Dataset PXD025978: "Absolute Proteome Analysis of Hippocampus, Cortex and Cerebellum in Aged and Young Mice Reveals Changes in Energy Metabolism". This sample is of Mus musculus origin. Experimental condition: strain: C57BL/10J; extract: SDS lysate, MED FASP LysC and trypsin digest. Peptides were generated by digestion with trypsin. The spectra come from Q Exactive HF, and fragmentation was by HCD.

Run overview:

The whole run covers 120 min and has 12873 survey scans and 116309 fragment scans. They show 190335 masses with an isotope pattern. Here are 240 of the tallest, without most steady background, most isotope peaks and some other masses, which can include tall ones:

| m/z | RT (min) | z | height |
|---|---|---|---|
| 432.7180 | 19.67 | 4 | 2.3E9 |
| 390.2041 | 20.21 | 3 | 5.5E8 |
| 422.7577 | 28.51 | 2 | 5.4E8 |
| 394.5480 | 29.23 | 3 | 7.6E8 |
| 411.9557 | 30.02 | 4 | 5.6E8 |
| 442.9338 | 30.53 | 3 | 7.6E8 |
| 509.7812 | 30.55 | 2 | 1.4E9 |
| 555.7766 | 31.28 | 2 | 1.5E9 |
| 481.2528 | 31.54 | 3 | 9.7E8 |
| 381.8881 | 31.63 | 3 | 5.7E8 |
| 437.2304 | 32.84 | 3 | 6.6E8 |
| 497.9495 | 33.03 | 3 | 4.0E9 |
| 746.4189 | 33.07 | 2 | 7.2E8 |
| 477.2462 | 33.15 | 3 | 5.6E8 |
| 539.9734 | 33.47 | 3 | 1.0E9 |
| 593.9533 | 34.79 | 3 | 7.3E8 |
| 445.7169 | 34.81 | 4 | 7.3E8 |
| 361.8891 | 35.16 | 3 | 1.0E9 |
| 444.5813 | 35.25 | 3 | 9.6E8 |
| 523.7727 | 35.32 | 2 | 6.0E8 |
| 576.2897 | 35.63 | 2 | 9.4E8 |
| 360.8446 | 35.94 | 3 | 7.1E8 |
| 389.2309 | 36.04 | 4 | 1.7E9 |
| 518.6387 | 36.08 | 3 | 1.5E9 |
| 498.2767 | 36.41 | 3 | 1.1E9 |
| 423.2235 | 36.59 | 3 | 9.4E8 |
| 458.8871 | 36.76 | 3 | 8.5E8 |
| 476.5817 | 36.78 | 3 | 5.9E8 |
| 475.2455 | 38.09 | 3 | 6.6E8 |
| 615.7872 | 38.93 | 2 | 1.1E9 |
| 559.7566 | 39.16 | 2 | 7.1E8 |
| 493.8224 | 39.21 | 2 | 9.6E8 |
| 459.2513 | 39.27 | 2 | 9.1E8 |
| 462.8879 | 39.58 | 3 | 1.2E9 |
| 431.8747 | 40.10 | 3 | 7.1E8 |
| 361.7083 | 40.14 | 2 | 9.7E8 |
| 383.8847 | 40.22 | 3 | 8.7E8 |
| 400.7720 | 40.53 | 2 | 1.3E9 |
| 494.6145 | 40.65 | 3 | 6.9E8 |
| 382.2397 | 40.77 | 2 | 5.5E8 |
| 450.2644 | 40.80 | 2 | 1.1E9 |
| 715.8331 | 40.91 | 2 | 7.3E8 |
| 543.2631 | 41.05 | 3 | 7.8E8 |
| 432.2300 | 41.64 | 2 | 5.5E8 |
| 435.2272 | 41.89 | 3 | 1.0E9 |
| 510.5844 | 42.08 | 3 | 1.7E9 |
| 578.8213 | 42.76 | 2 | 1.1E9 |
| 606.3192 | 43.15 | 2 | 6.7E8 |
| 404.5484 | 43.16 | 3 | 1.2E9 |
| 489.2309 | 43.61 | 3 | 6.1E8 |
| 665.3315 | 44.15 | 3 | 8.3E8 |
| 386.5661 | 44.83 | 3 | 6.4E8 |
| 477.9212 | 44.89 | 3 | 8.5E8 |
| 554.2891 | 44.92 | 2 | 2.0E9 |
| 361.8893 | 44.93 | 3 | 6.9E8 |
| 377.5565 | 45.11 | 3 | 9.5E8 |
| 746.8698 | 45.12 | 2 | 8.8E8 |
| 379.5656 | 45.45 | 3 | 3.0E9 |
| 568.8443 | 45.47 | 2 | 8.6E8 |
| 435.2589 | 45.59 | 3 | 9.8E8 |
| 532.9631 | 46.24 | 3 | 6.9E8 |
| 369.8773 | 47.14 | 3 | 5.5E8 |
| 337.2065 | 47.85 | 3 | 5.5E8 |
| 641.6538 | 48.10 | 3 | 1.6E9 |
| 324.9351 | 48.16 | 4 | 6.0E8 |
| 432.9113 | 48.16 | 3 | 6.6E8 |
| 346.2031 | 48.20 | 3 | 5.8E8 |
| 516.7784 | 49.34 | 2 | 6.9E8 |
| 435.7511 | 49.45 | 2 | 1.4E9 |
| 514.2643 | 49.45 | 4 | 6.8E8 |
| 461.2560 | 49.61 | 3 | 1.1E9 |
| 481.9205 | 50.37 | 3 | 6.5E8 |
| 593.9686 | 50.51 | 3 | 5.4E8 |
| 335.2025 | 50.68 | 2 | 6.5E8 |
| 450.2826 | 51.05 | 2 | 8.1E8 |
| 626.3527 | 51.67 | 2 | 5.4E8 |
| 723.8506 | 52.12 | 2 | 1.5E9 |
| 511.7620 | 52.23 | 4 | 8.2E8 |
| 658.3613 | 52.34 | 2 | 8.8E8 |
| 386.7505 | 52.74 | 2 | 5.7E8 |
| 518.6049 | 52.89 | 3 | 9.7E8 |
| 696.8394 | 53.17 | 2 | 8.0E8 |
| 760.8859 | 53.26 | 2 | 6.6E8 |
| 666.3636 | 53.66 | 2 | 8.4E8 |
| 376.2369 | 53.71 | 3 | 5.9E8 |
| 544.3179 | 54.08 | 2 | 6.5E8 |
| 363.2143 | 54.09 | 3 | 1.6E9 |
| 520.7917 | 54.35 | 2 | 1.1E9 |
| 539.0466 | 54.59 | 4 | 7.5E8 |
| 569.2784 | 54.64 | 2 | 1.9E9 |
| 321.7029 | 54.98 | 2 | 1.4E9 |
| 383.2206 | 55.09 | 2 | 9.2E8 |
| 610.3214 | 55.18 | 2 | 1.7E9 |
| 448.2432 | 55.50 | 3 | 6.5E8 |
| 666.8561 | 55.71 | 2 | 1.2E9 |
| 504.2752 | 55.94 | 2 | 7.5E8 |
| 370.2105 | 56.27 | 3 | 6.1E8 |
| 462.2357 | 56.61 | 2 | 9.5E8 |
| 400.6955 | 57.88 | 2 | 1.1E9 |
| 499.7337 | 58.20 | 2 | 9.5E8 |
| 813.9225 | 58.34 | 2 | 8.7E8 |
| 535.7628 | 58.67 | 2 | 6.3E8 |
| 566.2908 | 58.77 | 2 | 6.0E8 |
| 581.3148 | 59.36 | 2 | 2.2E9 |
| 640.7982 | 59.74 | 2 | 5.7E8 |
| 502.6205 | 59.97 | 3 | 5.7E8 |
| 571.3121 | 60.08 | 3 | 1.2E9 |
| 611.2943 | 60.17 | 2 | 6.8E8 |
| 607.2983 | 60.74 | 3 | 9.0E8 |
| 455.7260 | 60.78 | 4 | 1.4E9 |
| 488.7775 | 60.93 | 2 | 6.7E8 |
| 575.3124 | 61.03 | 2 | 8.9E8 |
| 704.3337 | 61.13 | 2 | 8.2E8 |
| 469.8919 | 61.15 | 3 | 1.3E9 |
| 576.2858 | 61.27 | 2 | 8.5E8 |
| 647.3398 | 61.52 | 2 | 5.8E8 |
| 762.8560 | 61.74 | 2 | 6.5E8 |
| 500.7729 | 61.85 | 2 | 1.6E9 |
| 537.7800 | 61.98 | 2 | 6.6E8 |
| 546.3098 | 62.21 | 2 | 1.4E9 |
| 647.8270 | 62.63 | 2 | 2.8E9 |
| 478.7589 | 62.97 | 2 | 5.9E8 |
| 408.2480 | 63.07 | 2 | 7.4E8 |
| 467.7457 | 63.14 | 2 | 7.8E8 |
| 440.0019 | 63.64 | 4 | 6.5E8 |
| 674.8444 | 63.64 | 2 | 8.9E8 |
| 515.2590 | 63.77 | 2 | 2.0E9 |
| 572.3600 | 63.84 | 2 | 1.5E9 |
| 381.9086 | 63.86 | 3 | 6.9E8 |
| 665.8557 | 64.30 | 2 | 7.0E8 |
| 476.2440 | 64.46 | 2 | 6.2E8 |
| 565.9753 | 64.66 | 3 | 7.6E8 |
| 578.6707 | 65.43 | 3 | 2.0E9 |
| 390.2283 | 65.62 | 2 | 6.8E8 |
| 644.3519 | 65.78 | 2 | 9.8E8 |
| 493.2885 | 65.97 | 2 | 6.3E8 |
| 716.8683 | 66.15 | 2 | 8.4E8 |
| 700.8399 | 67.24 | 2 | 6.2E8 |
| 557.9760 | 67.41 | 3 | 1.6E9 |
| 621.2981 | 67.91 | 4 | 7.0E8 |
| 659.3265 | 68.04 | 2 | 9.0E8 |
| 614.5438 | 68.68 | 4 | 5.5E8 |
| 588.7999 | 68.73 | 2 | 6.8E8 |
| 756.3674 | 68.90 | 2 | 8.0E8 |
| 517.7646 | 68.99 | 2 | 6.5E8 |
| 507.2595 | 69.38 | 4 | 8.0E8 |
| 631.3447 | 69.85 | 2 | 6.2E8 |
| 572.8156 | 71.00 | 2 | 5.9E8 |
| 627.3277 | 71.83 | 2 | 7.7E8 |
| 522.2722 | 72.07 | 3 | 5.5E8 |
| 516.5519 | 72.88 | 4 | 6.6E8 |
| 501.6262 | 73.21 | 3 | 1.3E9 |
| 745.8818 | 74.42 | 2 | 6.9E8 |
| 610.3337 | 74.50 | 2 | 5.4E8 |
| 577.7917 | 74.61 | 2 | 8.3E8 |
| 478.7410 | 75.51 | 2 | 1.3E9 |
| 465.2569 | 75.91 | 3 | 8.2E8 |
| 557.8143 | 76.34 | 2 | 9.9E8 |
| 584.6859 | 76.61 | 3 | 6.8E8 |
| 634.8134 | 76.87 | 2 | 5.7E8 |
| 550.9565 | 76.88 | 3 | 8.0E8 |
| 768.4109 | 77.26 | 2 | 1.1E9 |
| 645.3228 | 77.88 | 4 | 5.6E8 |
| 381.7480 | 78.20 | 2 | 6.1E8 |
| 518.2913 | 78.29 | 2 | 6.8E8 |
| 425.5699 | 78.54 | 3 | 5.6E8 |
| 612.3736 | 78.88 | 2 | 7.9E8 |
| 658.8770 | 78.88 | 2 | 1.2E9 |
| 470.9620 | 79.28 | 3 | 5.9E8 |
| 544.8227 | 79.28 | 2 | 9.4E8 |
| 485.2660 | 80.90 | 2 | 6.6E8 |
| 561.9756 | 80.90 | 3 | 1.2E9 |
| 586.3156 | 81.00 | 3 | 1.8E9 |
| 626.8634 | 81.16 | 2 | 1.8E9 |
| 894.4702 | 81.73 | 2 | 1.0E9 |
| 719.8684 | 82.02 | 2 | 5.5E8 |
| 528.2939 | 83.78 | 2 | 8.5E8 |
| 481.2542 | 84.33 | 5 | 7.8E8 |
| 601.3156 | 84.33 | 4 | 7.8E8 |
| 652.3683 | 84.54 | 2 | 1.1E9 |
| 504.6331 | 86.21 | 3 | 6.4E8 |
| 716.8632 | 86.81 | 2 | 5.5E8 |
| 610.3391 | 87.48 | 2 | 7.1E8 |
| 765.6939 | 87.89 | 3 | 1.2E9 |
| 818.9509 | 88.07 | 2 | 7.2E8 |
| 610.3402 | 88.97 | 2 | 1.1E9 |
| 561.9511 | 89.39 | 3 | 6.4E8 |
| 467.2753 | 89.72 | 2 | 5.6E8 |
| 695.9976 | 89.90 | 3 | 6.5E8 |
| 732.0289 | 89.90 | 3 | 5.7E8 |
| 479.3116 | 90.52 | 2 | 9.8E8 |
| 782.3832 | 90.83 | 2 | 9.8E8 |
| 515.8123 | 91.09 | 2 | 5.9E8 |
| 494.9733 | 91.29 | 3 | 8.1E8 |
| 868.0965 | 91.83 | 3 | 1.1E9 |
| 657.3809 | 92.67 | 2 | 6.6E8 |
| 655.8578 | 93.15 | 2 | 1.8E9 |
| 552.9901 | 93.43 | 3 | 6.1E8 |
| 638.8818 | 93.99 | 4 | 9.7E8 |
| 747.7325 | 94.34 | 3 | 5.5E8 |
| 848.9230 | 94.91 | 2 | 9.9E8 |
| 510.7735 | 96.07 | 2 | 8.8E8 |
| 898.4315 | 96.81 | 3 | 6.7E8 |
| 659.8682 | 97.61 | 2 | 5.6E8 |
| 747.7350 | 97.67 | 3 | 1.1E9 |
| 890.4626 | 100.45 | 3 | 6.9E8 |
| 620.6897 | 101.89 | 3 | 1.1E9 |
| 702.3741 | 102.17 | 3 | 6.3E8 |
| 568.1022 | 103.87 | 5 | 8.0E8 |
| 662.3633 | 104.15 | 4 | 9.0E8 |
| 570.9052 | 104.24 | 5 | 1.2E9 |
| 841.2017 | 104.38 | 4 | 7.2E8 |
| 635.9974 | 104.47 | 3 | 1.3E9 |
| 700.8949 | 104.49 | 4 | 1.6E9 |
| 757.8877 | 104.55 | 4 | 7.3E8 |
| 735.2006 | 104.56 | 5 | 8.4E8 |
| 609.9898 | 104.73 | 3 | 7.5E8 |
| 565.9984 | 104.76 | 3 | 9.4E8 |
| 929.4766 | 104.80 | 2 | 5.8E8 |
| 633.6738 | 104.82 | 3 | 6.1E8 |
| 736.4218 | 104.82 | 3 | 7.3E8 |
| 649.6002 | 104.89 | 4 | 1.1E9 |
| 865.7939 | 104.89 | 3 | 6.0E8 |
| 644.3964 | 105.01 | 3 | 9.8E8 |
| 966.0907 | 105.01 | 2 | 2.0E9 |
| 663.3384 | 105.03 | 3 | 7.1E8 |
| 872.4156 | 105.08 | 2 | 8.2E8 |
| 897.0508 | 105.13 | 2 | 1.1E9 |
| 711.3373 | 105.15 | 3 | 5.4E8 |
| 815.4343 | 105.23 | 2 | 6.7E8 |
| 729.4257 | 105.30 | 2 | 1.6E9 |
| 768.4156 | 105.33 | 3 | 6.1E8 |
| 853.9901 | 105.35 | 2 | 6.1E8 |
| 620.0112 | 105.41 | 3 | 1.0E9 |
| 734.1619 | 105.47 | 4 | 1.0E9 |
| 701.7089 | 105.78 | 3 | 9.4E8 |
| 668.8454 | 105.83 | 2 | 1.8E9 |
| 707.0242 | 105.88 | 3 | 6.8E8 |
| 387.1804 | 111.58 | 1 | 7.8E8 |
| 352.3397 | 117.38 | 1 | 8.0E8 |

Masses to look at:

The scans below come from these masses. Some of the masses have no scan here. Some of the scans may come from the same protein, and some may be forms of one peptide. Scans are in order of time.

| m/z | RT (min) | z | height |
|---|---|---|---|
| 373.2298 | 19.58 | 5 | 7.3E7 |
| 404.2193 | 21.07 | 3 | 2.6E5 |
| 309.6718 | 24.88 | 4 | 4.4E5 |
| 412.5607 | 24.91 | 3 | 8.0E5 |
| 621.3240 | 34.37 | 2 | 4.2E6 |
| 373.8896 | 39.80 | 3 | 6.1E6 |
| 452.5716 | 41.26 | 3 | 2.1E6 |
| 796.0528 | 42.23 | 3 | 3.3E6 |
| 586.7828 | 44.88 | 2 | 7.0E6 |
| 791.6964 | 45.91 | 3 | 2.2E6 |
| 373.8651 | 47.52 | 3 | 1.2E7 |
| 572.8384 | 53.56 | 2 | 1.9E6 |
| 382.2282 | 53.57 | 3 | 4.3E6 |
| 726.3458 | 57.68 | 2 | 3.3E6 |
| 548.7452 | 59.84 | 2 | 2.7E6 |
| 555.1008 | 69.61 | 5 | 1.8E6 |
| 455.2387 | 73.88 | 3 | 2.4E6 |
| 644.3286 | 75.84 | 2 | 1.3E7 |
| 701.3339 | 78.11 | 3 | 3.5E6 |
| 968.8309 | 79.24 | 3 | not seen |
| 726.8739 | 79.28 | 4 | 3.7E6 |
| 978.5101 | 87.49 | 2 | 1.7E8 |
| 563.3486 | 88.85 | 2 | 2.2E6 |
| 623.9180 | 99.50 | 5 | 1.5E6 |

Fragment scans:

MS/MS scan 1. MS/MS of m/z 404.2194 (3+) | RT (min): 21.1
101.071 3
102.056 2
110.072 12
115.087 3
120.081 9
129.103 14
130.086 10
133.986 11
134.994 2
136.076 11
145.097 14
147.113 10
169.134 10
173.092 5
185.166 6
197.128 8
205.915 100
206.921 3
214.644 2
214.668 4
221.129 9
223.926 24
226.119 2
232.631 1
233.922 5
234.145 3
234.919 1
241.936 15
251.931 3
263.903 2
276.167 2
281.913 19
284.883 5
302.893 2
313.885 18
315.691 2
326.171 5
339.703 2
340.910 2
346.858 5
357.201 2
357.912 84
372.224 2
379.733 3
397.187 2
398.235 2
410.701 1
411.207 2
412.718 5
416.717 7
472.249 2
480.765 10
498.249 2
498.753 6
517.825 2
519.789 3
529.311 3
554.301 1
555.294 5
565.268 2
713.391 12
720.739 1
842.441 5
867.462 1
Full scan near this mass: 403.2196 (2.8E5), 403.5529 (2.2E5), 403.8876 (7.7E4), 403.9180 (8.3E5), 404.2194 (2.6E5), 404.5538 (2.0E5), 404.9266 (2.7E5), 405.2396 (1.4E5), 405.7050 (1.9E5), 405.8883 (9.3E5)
Plausible peptides:
- TAPVEPSPERK (probable)
Protein: Consortin (Cnst, Q8CBC4)
Fragment ions: y1-H2O+ = 129.103, a2+ = 145.097, y6+ = 713.391, y1+ = 147.113, y1-NH3+ = 130.086, y9+++ = 346.858, y7-H2O++ = 412.718, y10++ = 555.294, y7+ = 842.441, b2+ = 173.092, y9++ = 519.789, y4+ = 529.311, y6++ = 357.201, imm. E = 102.056, b5+ = 498.249

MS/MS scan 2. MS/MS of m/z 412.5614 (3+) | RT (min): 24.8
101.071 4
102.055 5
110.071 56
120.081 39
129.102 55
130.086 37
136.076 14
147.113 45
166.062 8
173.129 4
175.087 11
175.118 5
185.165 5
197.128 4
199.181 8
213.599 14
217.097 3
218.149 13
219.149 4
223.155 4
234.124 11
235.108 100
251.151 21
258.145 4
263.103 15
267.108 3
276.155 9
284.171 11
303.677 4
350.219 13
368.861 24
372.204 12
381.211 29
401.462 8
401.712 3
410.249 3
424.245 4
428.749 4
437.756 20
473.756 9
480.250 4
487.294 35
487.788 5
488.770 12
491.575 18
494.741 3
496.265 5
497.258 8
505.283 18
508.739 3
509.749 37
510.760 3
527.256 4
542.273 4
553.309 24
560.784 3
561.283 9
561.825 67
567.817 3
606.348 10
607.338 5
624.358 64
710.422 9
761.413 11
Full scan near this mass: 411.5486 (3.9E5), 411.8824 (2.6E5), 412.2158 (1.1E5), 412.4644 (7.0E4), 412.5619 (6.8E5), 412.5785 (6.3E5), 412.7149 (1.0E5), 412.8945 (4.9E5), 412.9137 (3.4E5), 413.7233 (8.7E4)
Plausible peptides:
- DFVLHPRSHK (secure)
Protein: E3 ubiquitin-protein ligase NEDD4 (Nedd4, P46935)
Fragment ions: a2+ = 235.108, y5+ = 624.358, imm. H = 110.071, y1-H2O+ = 129.102, y1+ = 147.113, imm. F = 120.081, y1-NH3+ = 130.086, y8++ = 487.294, y6++ = 381.211, int LH = 251.151, y7++ = 437.756, b2+ = 263.103, int VLH = 350.219, y6-H2O++ = 372.204, y2+ = 284.171, y6+ = 761.413, y5-H2O+ = 606.348, y5-NH3+ = 607.338, y7-H2O++ = 428.749, int LH-CO = 223.155, y5-H2O++ = 303.677

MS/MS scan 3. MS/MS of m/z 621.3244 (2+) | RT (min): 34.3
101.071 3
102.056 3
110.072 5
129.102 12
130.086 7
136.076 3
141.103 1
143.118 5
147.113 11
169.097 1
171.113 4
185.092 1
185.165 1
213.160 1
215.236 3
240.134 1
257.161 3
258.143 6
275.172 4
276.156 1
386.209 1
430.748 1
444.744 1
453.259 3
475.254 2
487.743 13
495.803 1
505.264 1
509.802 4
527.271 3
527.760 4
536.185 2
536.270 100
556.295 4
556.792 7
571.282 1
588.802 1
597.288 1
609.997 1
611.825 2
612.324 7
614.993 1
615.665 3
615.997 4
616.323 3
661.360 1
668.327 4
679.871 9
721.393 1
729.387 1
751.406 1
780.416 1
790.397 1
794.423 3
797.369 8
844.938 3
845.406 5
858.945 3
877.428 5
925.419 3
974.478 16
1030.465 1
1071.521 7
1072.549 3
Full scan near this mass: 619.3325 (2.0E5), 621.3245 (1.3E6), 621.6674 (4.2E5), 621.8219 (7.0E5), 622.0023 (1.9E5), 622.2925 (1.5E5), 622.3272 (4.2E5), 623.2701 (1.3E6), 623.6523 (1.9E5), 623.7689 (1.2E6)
Plausible peptides:
- VAPPSESVAEQK (secure)
Protein: Consortin (Cnst, Q8CBC4)
Fragment ions: y10++ = 536.270, y9+ = 974.478, y9++ = 487.743, y1-H2O+ = 129.102, y1+ = 147.113, parent-H2O++ = 612.324, y1-NH3+ = 130.086, y2-NH3+ = 258.143, y8+ = 877.428, a2+ = 143.118, y2+ = 275.172, b2+ = 171.113, y10-NH3++ = 527.760, b7+ = 668.327, imm. Q = 101.071, imm. E = 102.056, y2-H2O+ = 257.161, y4+ = 475.254, y7+ = 790.397, int AP = 169.097, int PS = 185.092, int PPSESV = 597.288, int AP-CO = 141.103

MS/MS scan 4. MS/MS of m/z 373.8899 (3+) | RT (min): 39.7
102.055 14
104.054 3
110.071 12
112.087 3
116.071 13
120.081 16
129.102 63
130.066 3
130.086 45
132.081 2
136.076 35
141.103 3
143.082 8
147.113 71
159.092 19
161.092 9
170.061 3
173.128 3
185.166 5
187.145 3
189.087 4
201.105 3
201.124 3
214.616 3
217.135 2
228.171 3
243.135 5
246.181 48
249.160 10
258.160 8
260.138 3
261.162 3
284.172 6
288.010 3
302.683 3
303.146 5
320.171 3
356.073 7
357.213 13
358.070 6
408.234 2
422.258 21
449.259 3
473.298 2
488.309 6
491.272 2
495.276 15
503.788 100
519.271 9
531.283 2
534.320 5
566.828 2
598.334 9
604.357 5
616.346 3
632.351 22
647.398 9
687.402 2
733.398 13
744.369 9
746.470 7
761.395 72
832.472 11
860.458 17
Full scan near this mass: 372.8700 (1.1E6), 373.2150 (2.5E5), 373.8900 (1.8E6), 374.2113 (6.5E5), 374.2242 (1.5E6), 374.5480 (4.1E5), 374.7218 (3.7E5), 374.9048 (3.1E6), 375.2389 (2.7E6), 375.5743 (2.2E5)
Plausible peptides:
- LYRAQLEVK (probable)
Protein: Pleckstrin homology domain-containing family O member 2 (Plekho2, Q8K124)
Fragment ions: y8++ = 503.788, y1+ = 147.113, y1-H2O+ = 129.102, y2+ = 246.181, y1-NH3+ = 130.086, imm. Y = 136.076, b5+ = 632.351, y7++ = 422.258, y8-NH3++ = 495.276, imm. E = 102.055, y3-H2O+ = 357.213, a2+ = 249.160, int YRAQ = 519.271, y4+ = 488.309, int LE = 243.135, a5+ = 604.357, int YR = 320.171, y2-H2O+ = 228.171, imm. R-NH3 = 112.087, b3++ = 217.135, y6+ = 687.402

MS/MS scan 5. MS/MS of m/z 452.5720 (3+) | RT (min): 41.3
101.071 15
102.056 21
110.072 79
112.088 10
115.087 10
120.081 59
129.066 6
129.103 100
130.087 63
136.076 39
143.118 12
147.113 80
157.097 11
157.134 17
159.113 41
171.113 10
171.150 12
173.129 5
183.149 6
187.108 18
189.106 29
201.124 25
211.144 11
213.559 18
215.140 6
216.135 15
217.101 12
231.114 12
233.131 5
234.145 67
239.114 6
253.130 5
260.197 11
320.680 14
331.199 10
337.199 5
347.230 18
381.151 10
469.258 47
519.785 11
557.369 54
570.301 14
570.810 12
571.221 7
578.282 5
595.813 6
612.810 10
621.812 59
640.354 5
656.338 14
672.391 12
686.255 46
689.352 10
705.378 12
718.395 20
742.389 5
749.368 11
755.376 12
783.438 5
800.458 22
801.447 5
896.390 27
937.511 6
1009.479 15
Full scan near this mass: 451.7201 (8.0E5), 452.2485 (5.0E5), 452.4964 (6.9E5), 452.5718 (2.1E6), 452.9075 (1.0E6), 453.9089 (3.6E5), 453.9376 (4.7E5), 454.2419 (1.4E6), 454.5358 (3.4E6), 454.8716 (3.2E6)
Plausible peptides:
- ICTTHQDPLLSK (secure)
Protein: Consortin (Cnst, Q8CBC4)
Fragment ions: y1-H2O+ = 129.103, y1+ = 147.113, imm. H = 110.072, y2+ = 234.145, y1-NH3+ = 130.087, y11++ = 621.812, y5+ = 557.369, y8++ = 469.258, a2+ = 189.106, b8+ = 896.390, int LS = 201.124, y7+ = 800.458, y3+ = 347.230, b9+ = 1009.479, imm. Q = 101.071, y2-H2O+ = 216.135, y10++ = 570.301, y6+ = 672.391, b2+ = 217.101, y9++ = 519.785, int PL = 211.144, y11-H2O++ = 612.810, int HQD = 381.151, int TH = 239.114, int PL-CO = 183.149, y8+ = 937.511, y7-NH3+ = 783.438, int LS-CO = 173.129

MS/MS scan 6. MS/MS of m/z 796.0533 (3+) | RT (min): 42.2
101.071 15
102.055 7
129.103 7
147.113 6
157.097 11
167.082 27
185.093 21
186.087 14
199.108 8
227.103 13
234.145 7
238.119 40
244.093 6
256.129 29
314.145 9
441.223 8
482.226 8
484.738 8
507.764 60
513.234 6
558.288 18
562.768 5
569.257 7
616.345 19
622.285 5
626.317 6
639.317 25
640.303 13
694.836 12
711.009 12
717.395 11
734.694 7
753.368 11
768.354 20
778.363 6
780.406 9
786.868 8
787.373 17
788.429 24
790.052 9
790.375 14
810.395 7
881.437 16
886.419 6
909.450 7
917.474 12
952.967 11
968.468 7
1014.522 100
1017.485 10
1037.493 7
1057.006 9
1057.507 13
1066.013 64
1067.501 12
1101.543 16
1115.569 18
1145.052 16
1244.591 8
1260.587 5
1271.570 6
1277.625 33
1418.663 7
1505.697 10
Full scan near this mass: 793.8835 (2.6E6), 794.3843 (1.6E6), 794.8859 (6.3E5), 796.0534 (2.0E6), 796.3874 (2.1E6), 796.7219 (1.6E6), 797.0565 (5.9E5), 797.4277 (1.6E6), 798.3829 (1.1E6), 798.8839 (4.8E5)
Plausible peptides:
- PSAPESAQLSSSETPEATPRESK (secure)
Protein: Pleckstrin homology domain-containing family O member 2 (Plekho2, Q8K124)
Fragment ions: y9+ = 1014.522, y20++ = 1066.013, y9++ = 507.764, b3-H2O+ = 238.119, b3+ = 256.129, b2-H2O+ = 167.082, y7+ = 788.429, b2+ = 185.093, b8+ = 768.354, y5+ = 616.345, y10++ = 558.288, y10+ = 1115.569, y22++ = 1145.052, y21++ = 1101.543, b9+ = 881.437, imm. Q = 101.071, parent-NH3+++ = 790.375, int PE = 227.103, b7+ = 640.303, y20-NH3++ = 1057.507, y8+ = 917.474, y20+++ = 711.009, a2+ = 157.097, y18++ = 952.967, y6+ = 717.395, y14+ = 1505.697, y19++ = 1017.485, parent-H2O+++ = 790.052, y20-H2O++ = 1057.006, int TP = 199.108, b5+ = 482.226, y13+ = 1418.663, y17++ = 909.450, y21+++ = 734.694, b6+ = 569.257, b10+ = 968.468, b11-H2O+ = 1037.493, y2+ = 234.145, imm. E = 102.055, y1-H2O+ = 129.103, int PESAQ = 513.234, int PESAQL = 626.317, b13+ = 1271.570, y1+ = 147.113, b7-H2O+ = 622.285

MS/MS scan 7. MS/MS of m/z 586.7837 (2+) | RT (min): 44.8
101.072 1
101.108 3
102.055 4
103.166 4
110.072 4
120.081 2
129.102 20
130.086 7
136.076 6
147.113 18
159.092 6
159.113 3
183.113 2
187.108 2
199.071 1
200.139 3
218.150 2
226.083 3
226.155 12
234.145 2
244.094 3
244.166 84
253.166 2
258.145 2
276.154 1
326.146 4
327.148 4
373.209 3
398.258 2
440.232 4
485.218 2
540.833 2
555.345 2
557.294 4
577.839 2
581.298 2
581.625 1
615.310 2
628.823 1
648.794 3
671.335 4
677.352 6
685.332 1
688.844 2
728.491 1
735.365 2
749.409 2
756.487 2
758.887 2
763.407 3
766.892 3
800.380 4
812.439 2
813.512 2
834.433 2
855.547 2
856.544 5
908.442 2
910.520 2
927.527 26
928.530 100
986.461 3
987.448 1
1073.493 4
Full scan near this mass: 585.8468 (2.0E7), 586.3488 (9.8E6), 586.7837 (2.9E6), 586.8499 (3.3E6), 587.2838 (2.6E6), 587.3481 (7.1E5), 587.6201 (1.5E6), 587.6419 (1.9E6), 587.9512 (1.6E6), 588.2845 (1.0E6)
Plausible peptides:
- VSWENPSPEK (secure)
Protein: Pleckstrin homology domain-containing family O member 2 (Plekho2, Q8K124)
Fragment ions: y1-H2O+ = 129.102, y1+ = 147.113, y1-NH3+ = 130.086, imm. W = 159.092, y9+ = 1073.493, y7+ = 800.380, y5+ = 557.294, imm. E = 102.055, y6+ = 671.335, y8+ = 986.461, y3+ = 373.209, imm. K = 101.108, a2+ = 159.113, b2+ = 187.108, y2-H2O+ = 258.145, y8-NH3++ = 485.218, y2+ = 276.154

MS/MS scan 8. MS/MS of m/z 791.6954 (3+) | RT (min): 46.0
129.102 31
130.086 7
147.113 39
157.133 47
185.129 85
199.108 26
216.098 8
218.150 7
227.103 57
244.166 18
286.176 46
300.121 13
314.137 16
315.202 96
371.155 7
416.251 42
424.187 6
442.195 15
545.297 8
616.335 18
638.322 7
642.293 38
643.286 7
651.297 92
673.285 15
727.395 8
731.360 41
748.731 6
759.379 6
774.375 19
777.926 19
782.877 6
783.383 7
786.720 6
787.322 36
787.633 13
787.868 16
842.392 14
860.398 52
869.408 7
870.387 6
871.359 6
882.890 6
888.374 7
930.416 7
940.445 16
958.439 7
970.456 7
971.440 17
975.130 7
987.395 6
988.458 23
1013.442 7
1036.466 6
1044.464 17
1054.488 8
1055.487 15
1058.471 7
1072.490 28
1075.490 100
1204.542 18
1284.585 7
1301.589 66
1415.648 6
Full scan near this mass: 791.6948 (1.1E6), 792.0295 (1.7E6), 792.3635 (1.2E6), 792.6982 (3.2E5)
Plausible peptides:
- ALTPDSASSGANPESQEDAETPAK (secure)
Protein: Pleckstrin homology domain-containing family O member 2 (Plekho2, Q8K124)
Fragment ions: y10+ = 1075.490, y3+ = 315.202, y12++ = 651.297, b2+ = 185.129, y12+ = 1301.589, int PE = 227.103, y8+ = 860.398, a2+ = 157.133, b3+ = 286.176, y4+ = 416.251, y7+ = 731.360, y1+ = 147.113, y12-H2O++ = 642.293, y1-H2O+ = 129.102, b12+ = 1072.490, int TP = 199.108, y9+ = 988.458, y6+ = 616.335, y11+ = 1204.542, y9-NH3+ = 971.440, y21++ = 1044.464, int TPD = 314.137, b11-H2O+ = 940.445, int PESQ = 442.195, y8-H2O+ = 842.392, int PDS = 300.121, y5+ = 545.297, b12-H2O+ = 1054.488, int SQ = 216.098, y10-NH3+ = 1058.471, y2+ = 218.150, b11+ = 958.439, y1-NH3+ = 130.086, b10-H2O+ = 869.408, int PDSA = 371.155, b7-H2O+ = 638.322, y9-H2O+ = 970.456, y13+ = 1415.648

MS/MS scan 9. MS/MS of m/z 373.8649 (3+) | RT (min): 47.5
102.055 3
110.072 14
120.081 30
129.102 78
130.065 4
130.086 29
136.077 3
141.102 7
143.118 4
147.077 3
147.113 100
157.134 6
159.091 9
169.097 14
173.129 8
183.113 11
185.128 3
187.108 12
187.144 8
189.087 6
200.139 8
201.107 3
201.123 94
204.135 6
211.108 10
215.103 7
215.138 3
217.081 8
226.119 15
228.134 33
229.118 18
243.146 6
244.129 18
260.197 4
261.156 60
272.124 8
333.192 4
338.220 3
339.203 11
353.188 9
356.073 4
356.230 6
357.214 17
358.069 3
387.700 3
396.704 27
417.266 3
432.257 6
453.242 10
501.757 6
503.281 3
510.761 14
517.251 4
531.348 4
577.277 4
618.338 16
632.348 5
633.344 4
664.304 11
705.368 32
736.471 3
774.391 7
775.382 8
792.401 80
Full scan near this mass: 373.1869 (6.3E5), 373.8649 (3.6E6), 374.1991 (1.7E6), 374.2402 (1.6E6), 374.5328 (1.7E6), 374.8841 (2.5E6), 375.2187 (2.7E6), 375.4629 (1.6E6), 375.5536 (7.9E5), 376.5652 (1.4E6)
Plausible peptides:
- VDLSSWREK (secure)
Protein: Guanine nucleotide-binding protein-like 1 (Gnl1, P36916)
Fragment ions: y1+ = 147.113, y6+ = 792.401, y1-H2O+ = 129.102, y5+ = 705.368, y1-NH3+ = 130.086, y6++ = 396.704, y4+ = 618.338, y8++ = 510.761, a2+ = 187.108, y7++ = 453.242, imm. W = 159.091, y5++ = 353.188, b2+ = 215.103, y6-H2O+ = 774.391, y8-H2O++ = 501.757, y3+ = 432.257, int SSWR = 517.251, y6-H2O++ = 387.700, imm. E = 102.055

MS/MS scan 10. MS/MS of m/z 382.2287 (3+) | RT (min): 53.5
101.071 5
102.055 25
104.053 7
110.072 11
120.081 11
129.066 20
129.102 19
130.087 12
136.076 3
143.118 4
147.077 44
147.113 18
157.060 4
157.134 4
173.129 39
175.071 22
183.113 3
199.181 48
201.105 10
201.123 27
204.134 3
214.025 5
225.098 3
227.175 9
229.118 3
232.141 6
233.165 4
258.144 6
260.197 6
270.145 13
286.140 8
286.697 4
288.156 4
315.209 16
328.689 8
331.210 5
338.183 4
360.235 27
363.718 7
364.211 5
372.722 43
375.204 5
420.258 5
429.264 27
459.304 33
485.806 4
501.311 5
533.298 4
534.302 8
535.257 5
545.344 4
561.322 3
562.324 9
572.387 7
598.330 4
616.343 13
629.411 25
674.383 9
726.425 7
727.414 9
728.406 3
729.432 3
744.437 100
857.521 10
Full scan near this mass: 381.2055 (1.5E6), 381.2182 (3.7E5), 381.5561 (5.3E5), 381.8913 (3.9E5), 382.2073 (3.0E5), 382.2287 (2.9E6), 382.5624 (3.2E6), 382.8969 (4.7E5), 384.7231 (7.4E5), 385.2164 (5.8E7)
Plausible peptides:
- SSLIN(deam)GLVGRK (secure)
Protein: Guanine nucleotide-binding protein-like 1 (Gnl1, P36916)
Fragment ions: y7+ = 744.437, int LI-CO = 199.181, a2+ = 147.077, y7++ = 372.722, int SL-CO = 173.129, y4+ = 459.304, int SL = 201.123, y8++ = 429.264, y3+ = 360.235, y6+ = 629.411, b2+ = 175.071, y1-H2O+ = 129.102, y1+ = 147.113, y6++ = 315.209, b3-H2O+ = 270.145, y1-NH3+ = 130.087, y8+ = 857.521, y7-NH3+ = 727.414, int LI = 227.175, int IN(deam)G = 286.140, y5+ = 572.387, y7-NH3++ = 364.211, y5++ = 286.697, y9++ = 485.806, b2-H2O+ = 157.060, b3+ = 288.156, int SL-H2O = 183.113, int IN(deam) = 229.118

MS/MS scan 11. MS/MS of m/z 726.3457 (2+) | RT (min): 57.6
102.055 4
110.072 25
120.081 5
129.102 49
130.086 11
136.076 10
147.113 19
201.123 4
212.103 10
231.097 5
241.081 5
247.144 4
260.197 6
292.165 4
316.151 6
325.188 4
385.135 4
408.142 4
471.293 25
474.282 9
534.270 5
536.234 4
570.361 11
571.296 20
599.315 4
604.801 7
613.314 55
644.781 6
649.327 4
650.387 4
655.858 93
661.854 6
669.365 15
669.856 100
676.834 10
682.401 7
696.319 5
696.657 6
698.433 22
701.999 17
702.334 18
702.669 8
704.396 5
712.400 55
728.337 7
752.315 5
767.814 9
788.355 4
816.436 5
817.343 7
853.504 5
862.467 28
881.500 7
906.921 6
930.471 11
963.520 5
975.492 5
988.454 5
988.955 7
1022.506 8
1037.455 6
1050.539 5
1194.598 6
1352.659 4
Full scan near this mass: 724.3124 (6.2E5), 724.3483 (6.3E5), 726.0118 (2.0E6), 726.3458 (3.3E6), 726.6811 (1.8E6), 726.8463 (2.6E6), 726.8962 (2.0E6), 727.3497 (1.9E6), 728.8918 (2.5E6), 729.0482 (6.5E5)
Plausible peptides: no confident match

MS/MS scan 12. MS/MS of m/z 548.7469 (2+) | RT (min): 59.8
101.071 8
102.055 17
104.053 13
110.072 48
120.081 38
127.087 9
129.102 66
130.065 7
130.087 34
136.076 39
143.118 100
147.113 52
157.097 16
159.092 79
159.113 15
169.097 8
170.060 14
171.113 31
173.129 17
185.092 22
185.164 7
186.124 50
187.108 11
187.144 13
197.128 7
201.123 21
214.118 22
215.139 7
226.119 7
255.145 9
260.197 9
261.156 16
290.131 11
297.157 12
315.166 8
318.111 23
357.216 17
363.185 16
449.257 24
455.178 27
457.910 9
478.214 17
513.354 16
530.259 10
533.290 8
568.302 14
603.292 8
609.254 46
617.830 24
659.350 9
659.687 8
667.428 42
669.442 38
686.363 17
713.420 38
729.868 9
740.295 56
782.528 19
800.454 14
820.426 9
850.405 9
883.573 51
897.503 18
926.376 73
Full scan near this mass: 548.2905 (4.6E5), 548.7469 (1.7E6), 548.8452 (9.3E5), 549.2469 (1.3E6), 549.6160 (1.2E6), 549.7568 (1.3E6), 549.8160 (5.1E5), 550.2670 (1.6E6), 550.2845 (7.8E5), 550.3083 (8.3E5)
Plausible peptides:
- AVWMMDSEK (secure)
Protein: E3 ubiquitin-protein ligase NEDD4 (Nedd4, P46935)
Fragment ions: a2+ = 143.118, imm. W = 159.092, y7+ = 926.376, y1-H2O+ = 129.102, y6+ = 740.295, y1+ = 147.113, y5+ = 609.254, y1-NH3+ = 130.087, b2+ = 171.113, y7-NH3++ = 455.178, imm. E = 102.055, y4+ = 478.214, y3+ = 363.185, imm. M = 104.053

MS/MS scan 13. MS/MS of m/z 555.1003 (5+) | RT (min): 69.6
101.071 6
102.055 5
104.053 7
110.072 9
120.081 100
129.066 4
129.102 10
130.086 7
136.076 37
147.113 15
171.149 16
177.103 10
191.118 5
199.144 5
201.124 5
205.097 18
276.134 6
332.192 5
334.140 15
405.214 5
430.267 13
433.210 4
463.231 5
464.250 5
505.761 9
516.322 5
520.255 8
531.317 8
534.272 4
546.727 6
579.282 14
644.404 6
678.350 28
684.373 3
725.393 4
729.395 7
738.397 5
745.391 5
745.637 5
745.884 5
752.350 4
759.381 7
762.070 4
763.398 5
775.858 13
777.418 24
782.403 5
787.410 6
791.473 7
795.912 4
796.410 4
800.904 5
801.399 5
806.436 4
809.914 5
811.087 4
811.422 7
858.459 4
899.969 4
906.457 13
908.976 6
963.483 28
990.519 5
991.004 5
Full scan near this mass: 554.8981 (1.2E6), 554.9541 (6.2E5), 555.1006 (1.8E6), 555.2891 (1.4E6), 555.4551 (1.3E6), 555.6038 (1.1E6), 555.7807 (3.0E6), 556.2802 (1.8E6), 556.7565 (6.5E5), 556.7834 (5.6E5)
Plausible peptides:
- VVSVSRTPGHTRYFQTYFLTPSVK with an M+1 precursor (probable)
Protein: Guanine nucleotide-binding protein-like 1 (Gnl1, P36916)
Fragment ions: imm. F = 120.081, imm. Y = 136.076, a2+ = 171.149, y1+ = 147.113, y4+ = 430.267, y1-H2O+ = 129.102, imm. H = 110.072, y5+ = 531.317, y7+ = 791.473, y1-NH3+ = 130.086, int FQ = 276.134, y6+ = 644.404, imm. Q = 101.071, b16++ = 908.976, b17++ = 990.519, y12-H2O++ = 738.397, b2+ = 199.144, b15++ = 858.459, b16-H2O++ = 899.969

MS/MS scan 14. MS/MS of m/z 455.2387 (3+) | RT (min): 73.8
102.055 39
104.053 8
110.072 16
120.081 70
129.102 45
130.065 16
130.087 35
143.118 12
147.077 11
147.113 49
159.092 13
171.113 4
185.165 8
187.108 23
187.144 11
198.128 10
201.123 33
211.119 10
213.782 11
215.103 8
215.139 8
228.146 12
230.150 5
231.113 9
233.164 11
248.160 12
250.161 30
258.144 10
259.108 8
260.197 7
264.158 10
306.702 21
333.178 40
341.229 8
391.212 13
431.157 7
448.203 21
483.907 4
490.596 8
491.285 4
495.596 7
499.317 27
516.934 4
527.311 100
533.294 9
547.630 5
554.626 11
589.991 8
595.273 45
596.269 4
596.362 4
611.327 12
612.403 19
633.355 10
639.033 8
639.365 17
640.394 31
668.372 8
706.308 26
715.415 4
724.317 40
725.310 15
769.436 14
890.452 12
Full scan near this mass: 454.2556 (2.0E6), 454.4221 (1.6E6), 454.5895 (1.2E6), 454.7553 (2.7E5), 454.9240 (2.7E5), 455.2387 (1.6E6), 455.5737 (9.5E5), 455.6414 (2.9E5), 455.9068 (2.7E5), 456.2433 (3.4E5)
Plausible peptides:
- ARLWIEFDGEK (secure)
Protein: E3 ubiquitin-protein ligase NEDD4 (Nedd4, P46935)
Fragment ions: b4+ = 527.311, imm. F = 120.081, y1+ = 147.113, y5+ = 595.273, y1-H2O+ = 129.102, y3+ = 333.178, y6+ = 724.317, imm. E = 102.055, y1-NH3+ = 130.087, b5+ = 640.394, a4+ = 499.317, y6-H2O+ = 706.308, y4+ = 448.203, a5+ = 612.403, b6+ = 769.436, imm. W = 159.092, b2+ = 228.146, y2-H2O+ = 258.144, b4++ = 264.158, b2-NH3+ = 211.119, b3+ = 341.229

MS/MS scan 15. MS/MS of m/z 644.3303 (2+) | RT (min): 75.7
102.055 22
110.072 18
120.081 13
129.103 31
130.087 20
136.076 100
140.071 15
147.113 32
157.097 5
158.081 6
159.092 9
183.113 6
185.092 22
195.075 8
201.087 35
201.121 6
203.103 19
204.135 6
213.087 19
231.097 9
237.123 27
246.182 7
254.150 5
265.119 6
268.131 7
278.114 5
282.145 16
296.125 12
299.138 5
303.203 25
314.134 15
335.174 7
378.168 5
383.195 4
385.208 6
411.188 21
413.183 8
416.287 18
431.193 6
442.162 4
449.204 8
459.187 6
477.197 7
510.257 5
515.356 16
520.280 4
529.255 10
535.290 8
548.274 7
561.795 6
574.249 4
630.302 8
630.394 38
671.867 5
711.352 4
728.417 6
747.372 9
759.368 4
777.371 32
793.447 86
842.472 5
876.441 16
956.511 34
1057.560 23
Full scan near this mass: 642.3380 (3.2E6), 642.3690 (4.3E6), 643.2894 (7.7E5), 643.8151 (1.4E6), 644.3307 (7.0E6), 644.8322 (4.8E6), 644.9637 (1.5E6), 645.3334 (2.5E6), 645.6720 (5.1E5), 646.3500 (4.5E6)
Plausible peptides:
- ETTYYDVLGVK (secure)
Protein: DnaJ homolog subfamily A member 1 (Dnaja1, P63037)
Fragment ions: imm. Y = 136.076, y7+ = 793.447, y8+ = 956.511, y1+ = 147.113, y1-H2O+ = 129.103, int TY-CO = 237.123, y3+ = 303.203, y9+ = 1057.560, a1+ = 102.055, y1-NH3+ = 130.087, b2-H2O+ = 213.087, a2+ = 203.103, y4+ = 416.287, y5+ = 515.356, b3-H2O+ = 314.134, b2+ = 231.097, y2+ = 246.182, b4-H2O+ = 477.197, int DVLG = 385.208, int TY = 265.119, int YDV = 378.168, int GV = 157.097, int YYD = 442.162, y9-H2O++ = 520.280

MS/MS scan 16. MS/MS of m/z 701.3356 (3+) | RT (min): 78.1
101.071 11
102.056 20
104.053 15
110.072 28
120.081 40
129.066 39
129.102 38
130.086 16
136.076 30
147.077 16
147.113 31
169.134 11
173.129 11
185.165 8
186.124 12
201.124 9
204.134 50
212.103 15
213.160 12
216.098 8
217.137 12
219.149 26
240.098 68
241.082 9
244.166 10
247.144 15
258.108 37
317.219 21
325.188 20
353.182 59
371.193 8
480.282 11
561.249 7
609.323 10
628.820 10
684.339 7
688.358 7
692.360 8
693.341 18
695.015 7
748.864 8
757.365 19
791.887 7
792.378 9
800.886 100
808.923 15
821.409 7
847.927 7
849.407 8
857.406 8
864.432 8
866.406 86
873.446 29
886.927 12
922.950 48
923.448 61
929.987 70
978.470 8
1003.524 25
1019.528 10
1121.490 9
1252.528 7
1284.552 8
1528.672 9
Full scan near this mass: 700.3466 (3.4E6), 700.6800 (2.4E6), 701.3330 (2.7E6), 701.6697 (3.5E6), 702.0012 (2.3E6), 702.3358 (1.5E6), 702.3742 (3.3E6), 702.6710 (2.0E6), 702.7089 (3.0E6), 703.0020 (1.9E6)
Plausible peptides:
- EQLMSQEERSFQEYLGK (secure)
Protein: Guanine nucleotide-binding protein-like 1 (Gnl1, P36916)
Fragment ions: y13++ = 800.886, y14++ = 866.406, b2-H2O+ = 240.098, y15++ 13C = 923.448, b3-H2O+ = 353.182, y2+ = 204.134, y15++ = 922.950, imm. F = 120.081, y1-H2O+ = 129.102, b2+ = 258.108, y1+ = 147.113, imm. Y = 136.076, y3+ = 317.219, a1+ = 102.056, y12++ = 757.365, y11++ = 693.341, y1-NH3+ = 130.086, imm. M = 104.053, y2-H2O+ = 186.124, y4+ = 480.282, imm. Q = 101.071, y10++ = 628.820, y5+ = 609.323, y13-NH3++ = 792.378, b2-NH3+ = 241.082, int SQ = 216.098, y14-H2O++ = 857.406, b3+ = 371.193, y16-NH3++ = 978.470, y11-H2O++ = 684.339, y13-H2O++ = 791.887

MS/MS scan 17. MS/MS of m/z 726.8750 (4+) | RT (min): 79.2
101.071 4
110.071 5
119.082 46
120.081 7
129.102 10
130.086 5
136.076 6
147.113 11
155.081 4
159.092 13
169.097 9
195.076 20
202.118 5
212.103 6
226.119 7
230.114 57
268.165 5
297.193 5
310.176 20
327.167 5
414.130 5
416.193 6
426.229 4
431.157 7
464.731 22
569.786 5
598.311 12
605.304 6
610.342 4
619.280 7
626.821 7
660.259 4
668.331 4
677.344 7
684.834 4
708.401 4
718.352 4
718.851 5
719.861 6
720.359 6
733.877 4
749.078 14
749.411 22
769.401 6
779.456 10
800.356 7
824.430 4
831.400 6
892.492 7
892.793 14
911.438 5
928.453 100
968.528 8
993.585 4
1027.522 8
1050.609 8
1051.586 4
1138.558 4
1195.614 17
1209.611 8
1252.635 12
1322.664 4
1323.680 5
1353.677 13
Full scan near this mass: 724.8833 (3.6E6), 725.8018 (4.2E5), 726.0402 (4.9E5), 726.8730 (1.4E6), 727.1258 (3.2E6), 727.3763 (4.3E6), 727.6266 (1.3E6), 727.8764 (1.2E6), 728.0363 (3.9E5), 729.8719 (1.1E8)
Plausible peptides:
- TQWEDPRLQNVAITGPAVPYSRDYK (secure)
Protein: E3 ubiquitin-protein ligase NEDD4 (Nedd4, P46935)
Fragment ions: y7+ = 928.453, b2+ = 230.114, y7++ = 464.731, y20+++ 13C = 749.411, y2+ = 310.176, y10+ = 1195.614, y20+++ = 749.078, y12+ = 1353.677, imm. W = 159.092, y11+ = 1252.635, y10++ = 598.311, y1+ = 147.113, y1-H2O+ = 129.102, int PA = 169.097, y8+ = 1027.522, int GPA = 226.119, y11++ = 626.821, y12++ = 677.344, int WED = 431.157, int PYSRD = 619.280, y6+ = 831.400, imm. Y = 136.076, y14++ = 769.401, b2-H2O+ = 212.103, b12++ 13C = 720.359, b12++ = 719.861, b3+ = 416.193, int TGPA = 327.167, a2+ = 202.118, y1-NH3+ = 130.086, int PAV = 268.165, b5+ = 660.259, imm. Q = 101.071, y5+ = 668.331, int GP = 155.081

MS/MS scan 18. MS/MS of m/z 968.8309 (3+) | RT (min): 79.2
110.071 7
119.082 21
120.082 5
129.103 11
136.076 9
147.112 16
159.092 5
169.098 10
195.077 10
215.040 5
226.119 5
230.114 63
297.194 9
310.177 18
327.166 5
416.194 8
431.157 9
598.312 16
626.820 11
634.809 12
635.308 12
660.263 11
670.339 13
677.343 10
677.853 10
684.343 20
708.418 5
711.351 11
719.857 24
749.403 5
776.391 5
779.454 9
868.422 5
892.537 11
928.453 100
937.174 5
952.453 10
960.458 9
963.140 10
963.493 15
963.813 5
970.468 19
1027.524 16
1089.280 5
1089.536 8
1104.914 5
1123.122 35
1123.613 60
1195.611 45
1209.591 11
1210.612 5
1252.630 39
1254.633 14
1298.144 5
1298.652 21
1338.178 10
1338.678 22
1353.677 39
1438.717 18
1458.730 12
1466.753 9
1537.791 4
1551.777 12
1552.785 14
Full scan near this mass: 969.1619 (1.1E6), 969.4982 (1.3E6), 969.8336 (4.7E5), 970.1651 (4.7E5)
Same neutral mass as scan 17, at another charge and at about the same time. Recurring here: scan 17's y7+, y8+, y10+, y10++, y11+, y11++, y12+ and y12++.
Plausible peptides:
- TQWEDPRLQNVAITGPAVPYSRDYK (secure)
Protein: E3 ubiquitin-protein ligase NEDD4 (Nedd4, P46935)
Fragment ions: y7+ = 928.453, b2+ = 230.114, y10+ = 1195.611, y12+ = 1353.677, y11+ = 1252.630, y20++ = 1123.122, b12++ = 719.857, y23++ 13C = 1338.678, b11++ = 684.343, y2+ = 310.177, b12+ = 1438.717, y10++ = 598.312, y8+ = 1027.524, y1+ = 147.112, b13+ 13C = 1552.785, b10++ 13C = 635.308, b13+ = 1551.777, b10++ = 634.809, b5+ = 660.263, y11++ = 626.820, y1-H2O+ = 129.103, b12-NH3++ = 711.351, parent-NH3+++ = 963.140, y23++ = 1338.178, y12++ = 677.343, int PA = 169.098, imm. Y = 136.076, int WED = 431.157, y13+ = 1466.753, b3+ = 416.194, b13++ = 776.391, b23++ = 1298.144, int PRLQNV = 708.418, int GPA = 226.119, imm. W = 159.092, int TGPA = 327.166, y14+ = 1537.791

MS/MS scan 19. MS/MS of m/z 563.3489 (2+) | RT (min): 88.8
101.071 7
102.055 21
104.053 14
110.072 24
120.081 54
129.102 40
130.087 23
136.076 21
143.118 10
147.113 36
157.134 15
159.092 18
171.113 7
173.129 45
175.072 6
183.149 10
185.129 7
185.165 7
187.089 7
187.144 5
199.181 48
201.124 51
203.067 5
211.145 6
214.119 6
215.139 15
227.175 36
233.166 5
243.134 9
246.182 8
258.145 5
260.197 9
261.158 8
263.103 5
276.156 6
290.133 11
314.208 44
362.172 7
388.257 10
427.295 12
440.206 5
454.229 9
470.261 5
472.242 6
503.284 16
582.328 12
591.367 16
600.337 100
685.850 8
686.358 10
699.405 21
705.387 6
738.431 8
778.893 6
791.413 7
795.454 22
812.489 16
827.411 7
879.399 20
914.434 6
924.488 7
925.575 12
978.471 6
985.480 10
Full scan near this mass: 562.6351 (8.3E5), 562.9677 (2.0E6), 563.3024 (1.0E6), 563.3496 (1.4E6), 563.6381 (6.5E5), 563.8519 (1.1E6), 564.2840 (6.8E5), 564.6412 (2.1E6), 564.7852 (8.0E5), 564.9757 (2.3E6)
Plausible peptides:
- TVILGLPAVDK (probable)
Protein: Pecanex-like protein 4 (Pcnx4, Q3UVY5)
Fragment ions: b2+ = 201.124, a2+ = 173.129, b3+ = 314.208, y1-H2O+ = 129.102, y1+ = 147.113, y1-NH3+ = 130.087, y7+ = 699.405, y8+ = 812.489, y9+ = 925.575, b4+ = 427.295

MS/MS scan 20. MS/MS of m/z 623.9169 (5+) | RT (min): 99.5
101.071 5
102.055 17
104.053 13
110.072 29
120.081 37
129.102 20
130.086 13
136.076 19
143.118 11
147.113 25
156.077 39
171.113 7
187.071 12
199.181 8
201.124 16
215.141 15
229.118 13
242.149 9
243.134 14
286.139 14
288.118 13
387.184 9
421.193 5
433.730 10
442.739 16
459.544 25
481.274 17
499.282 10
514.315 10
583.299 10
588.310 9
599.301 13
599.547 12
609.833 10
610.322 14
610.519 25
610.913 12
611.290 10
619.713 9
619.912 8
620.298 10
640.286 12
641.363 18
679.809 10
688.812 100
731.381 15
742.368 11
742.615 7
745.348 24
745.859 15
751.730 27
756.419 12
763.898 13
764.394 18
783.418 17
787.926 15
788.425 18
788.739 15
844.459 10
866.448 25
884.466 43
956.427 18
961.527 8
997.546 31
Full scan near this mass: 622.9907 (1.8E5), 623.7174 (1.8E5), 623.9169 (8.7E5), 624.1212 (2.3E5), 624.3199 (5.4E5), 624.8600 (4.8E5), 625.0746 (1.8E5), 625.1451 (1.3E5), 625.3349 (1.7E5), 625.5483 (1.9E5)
Plausible peptides: none found

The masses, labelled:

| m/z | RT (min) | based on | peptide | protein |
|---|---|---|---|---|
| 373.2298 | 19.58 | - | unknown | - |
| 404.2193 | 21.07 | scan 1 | TAPVEPSPERK | Cnst |
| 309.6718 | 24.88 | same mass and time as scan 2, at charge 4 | DFVLHPRSHK | Nedd4 |
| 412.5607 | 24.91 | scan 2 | DFVLHPRSHK | Nedd4 |
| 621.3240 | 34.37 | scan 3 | VAPPSESVAEQK | Cnst |
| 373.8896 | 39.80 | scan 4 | LYRAQLEVK | Plekho2 |
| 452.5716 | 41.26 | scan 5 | ICTTHQDPLLSK | Cnst |
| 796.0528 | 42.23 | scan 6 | PSAPESAQLSSSETPEATPRESK | Plekho2 |
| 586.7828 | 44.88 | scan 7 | VSWENPSPEK | Plekho2 |
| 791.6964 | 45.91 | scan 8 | ALTPDSASSGANPESQEDAETPAK | Plekho2 |
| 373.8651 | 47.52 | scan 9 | VDLSSWREK | Gnl1 |
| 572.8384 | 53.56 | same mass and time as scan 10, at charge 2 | SSLIN(deam)GLVGRK | Gnl1 |
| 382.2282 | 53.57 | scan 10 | SSLIN(deam)GLVGRK | Gnl1 |
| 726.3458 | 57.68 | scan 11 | unknown | - |
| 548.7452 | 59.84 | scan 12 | AVWMMDSEK | Nedd4 |
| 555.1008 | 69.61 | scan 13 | VVSVSRTPGHTRYFQTYFLTPSVK with an M+1 precursor | Gnl1 |
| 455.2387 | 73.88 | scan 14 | ARLWIEFDGEK | Nedd4 |
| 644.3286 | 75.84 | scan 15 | ETTYYDVLGVK | Dnaja1 |
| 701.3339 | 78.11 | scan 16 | EQLMSQEERSFQEYLGK | Gnl1 |
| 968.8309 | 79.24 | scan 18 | TQWEDPRLQNVAITGPAVPYSRDYK | Nedd4 |
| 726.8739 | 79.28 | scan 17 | TQWEDPRLQNVAITGPAVPYSRDYK | Nedd4 |
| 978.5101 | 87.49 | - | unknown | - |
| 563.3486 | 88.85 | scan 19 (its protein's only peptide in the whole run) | TVILGLPAVDK | Pcnx4 (rests on one peptide) |
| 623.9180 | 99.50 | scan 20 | unknown | - |

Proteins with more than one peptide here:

- Scans 1, 3 and 5: 3 peptides of Consortin (Cnst, Q8CBC4). These scans cover residues 259-270, 273-283 and 408-419 of its 711 residues.
- Scans 2, 12, 14, 17 and 18: 4 peptides of E3 ubiquitin-protein ligase NEDD4 (Nedd4, P46935). These scans cover residues 187-196, 486-510, 558-568 and 798-806 of its 887 residues.
- Scans 4, 6, 7 and 8: 4 peptides of Pleckstrin homology domain-containing family O member 2 (Plekho2, Q8K124). These scans cover residues 231-254, 273-305 and 414-422 of its 495 residues.
- Scans 9, 10, 13 and 16: 4 peptides of Guanine nucleotide-binding protein-like 1 (Gnl1, P36916). These scans cover residues 142-158, 302-310 and 374-408 of its 607 residues.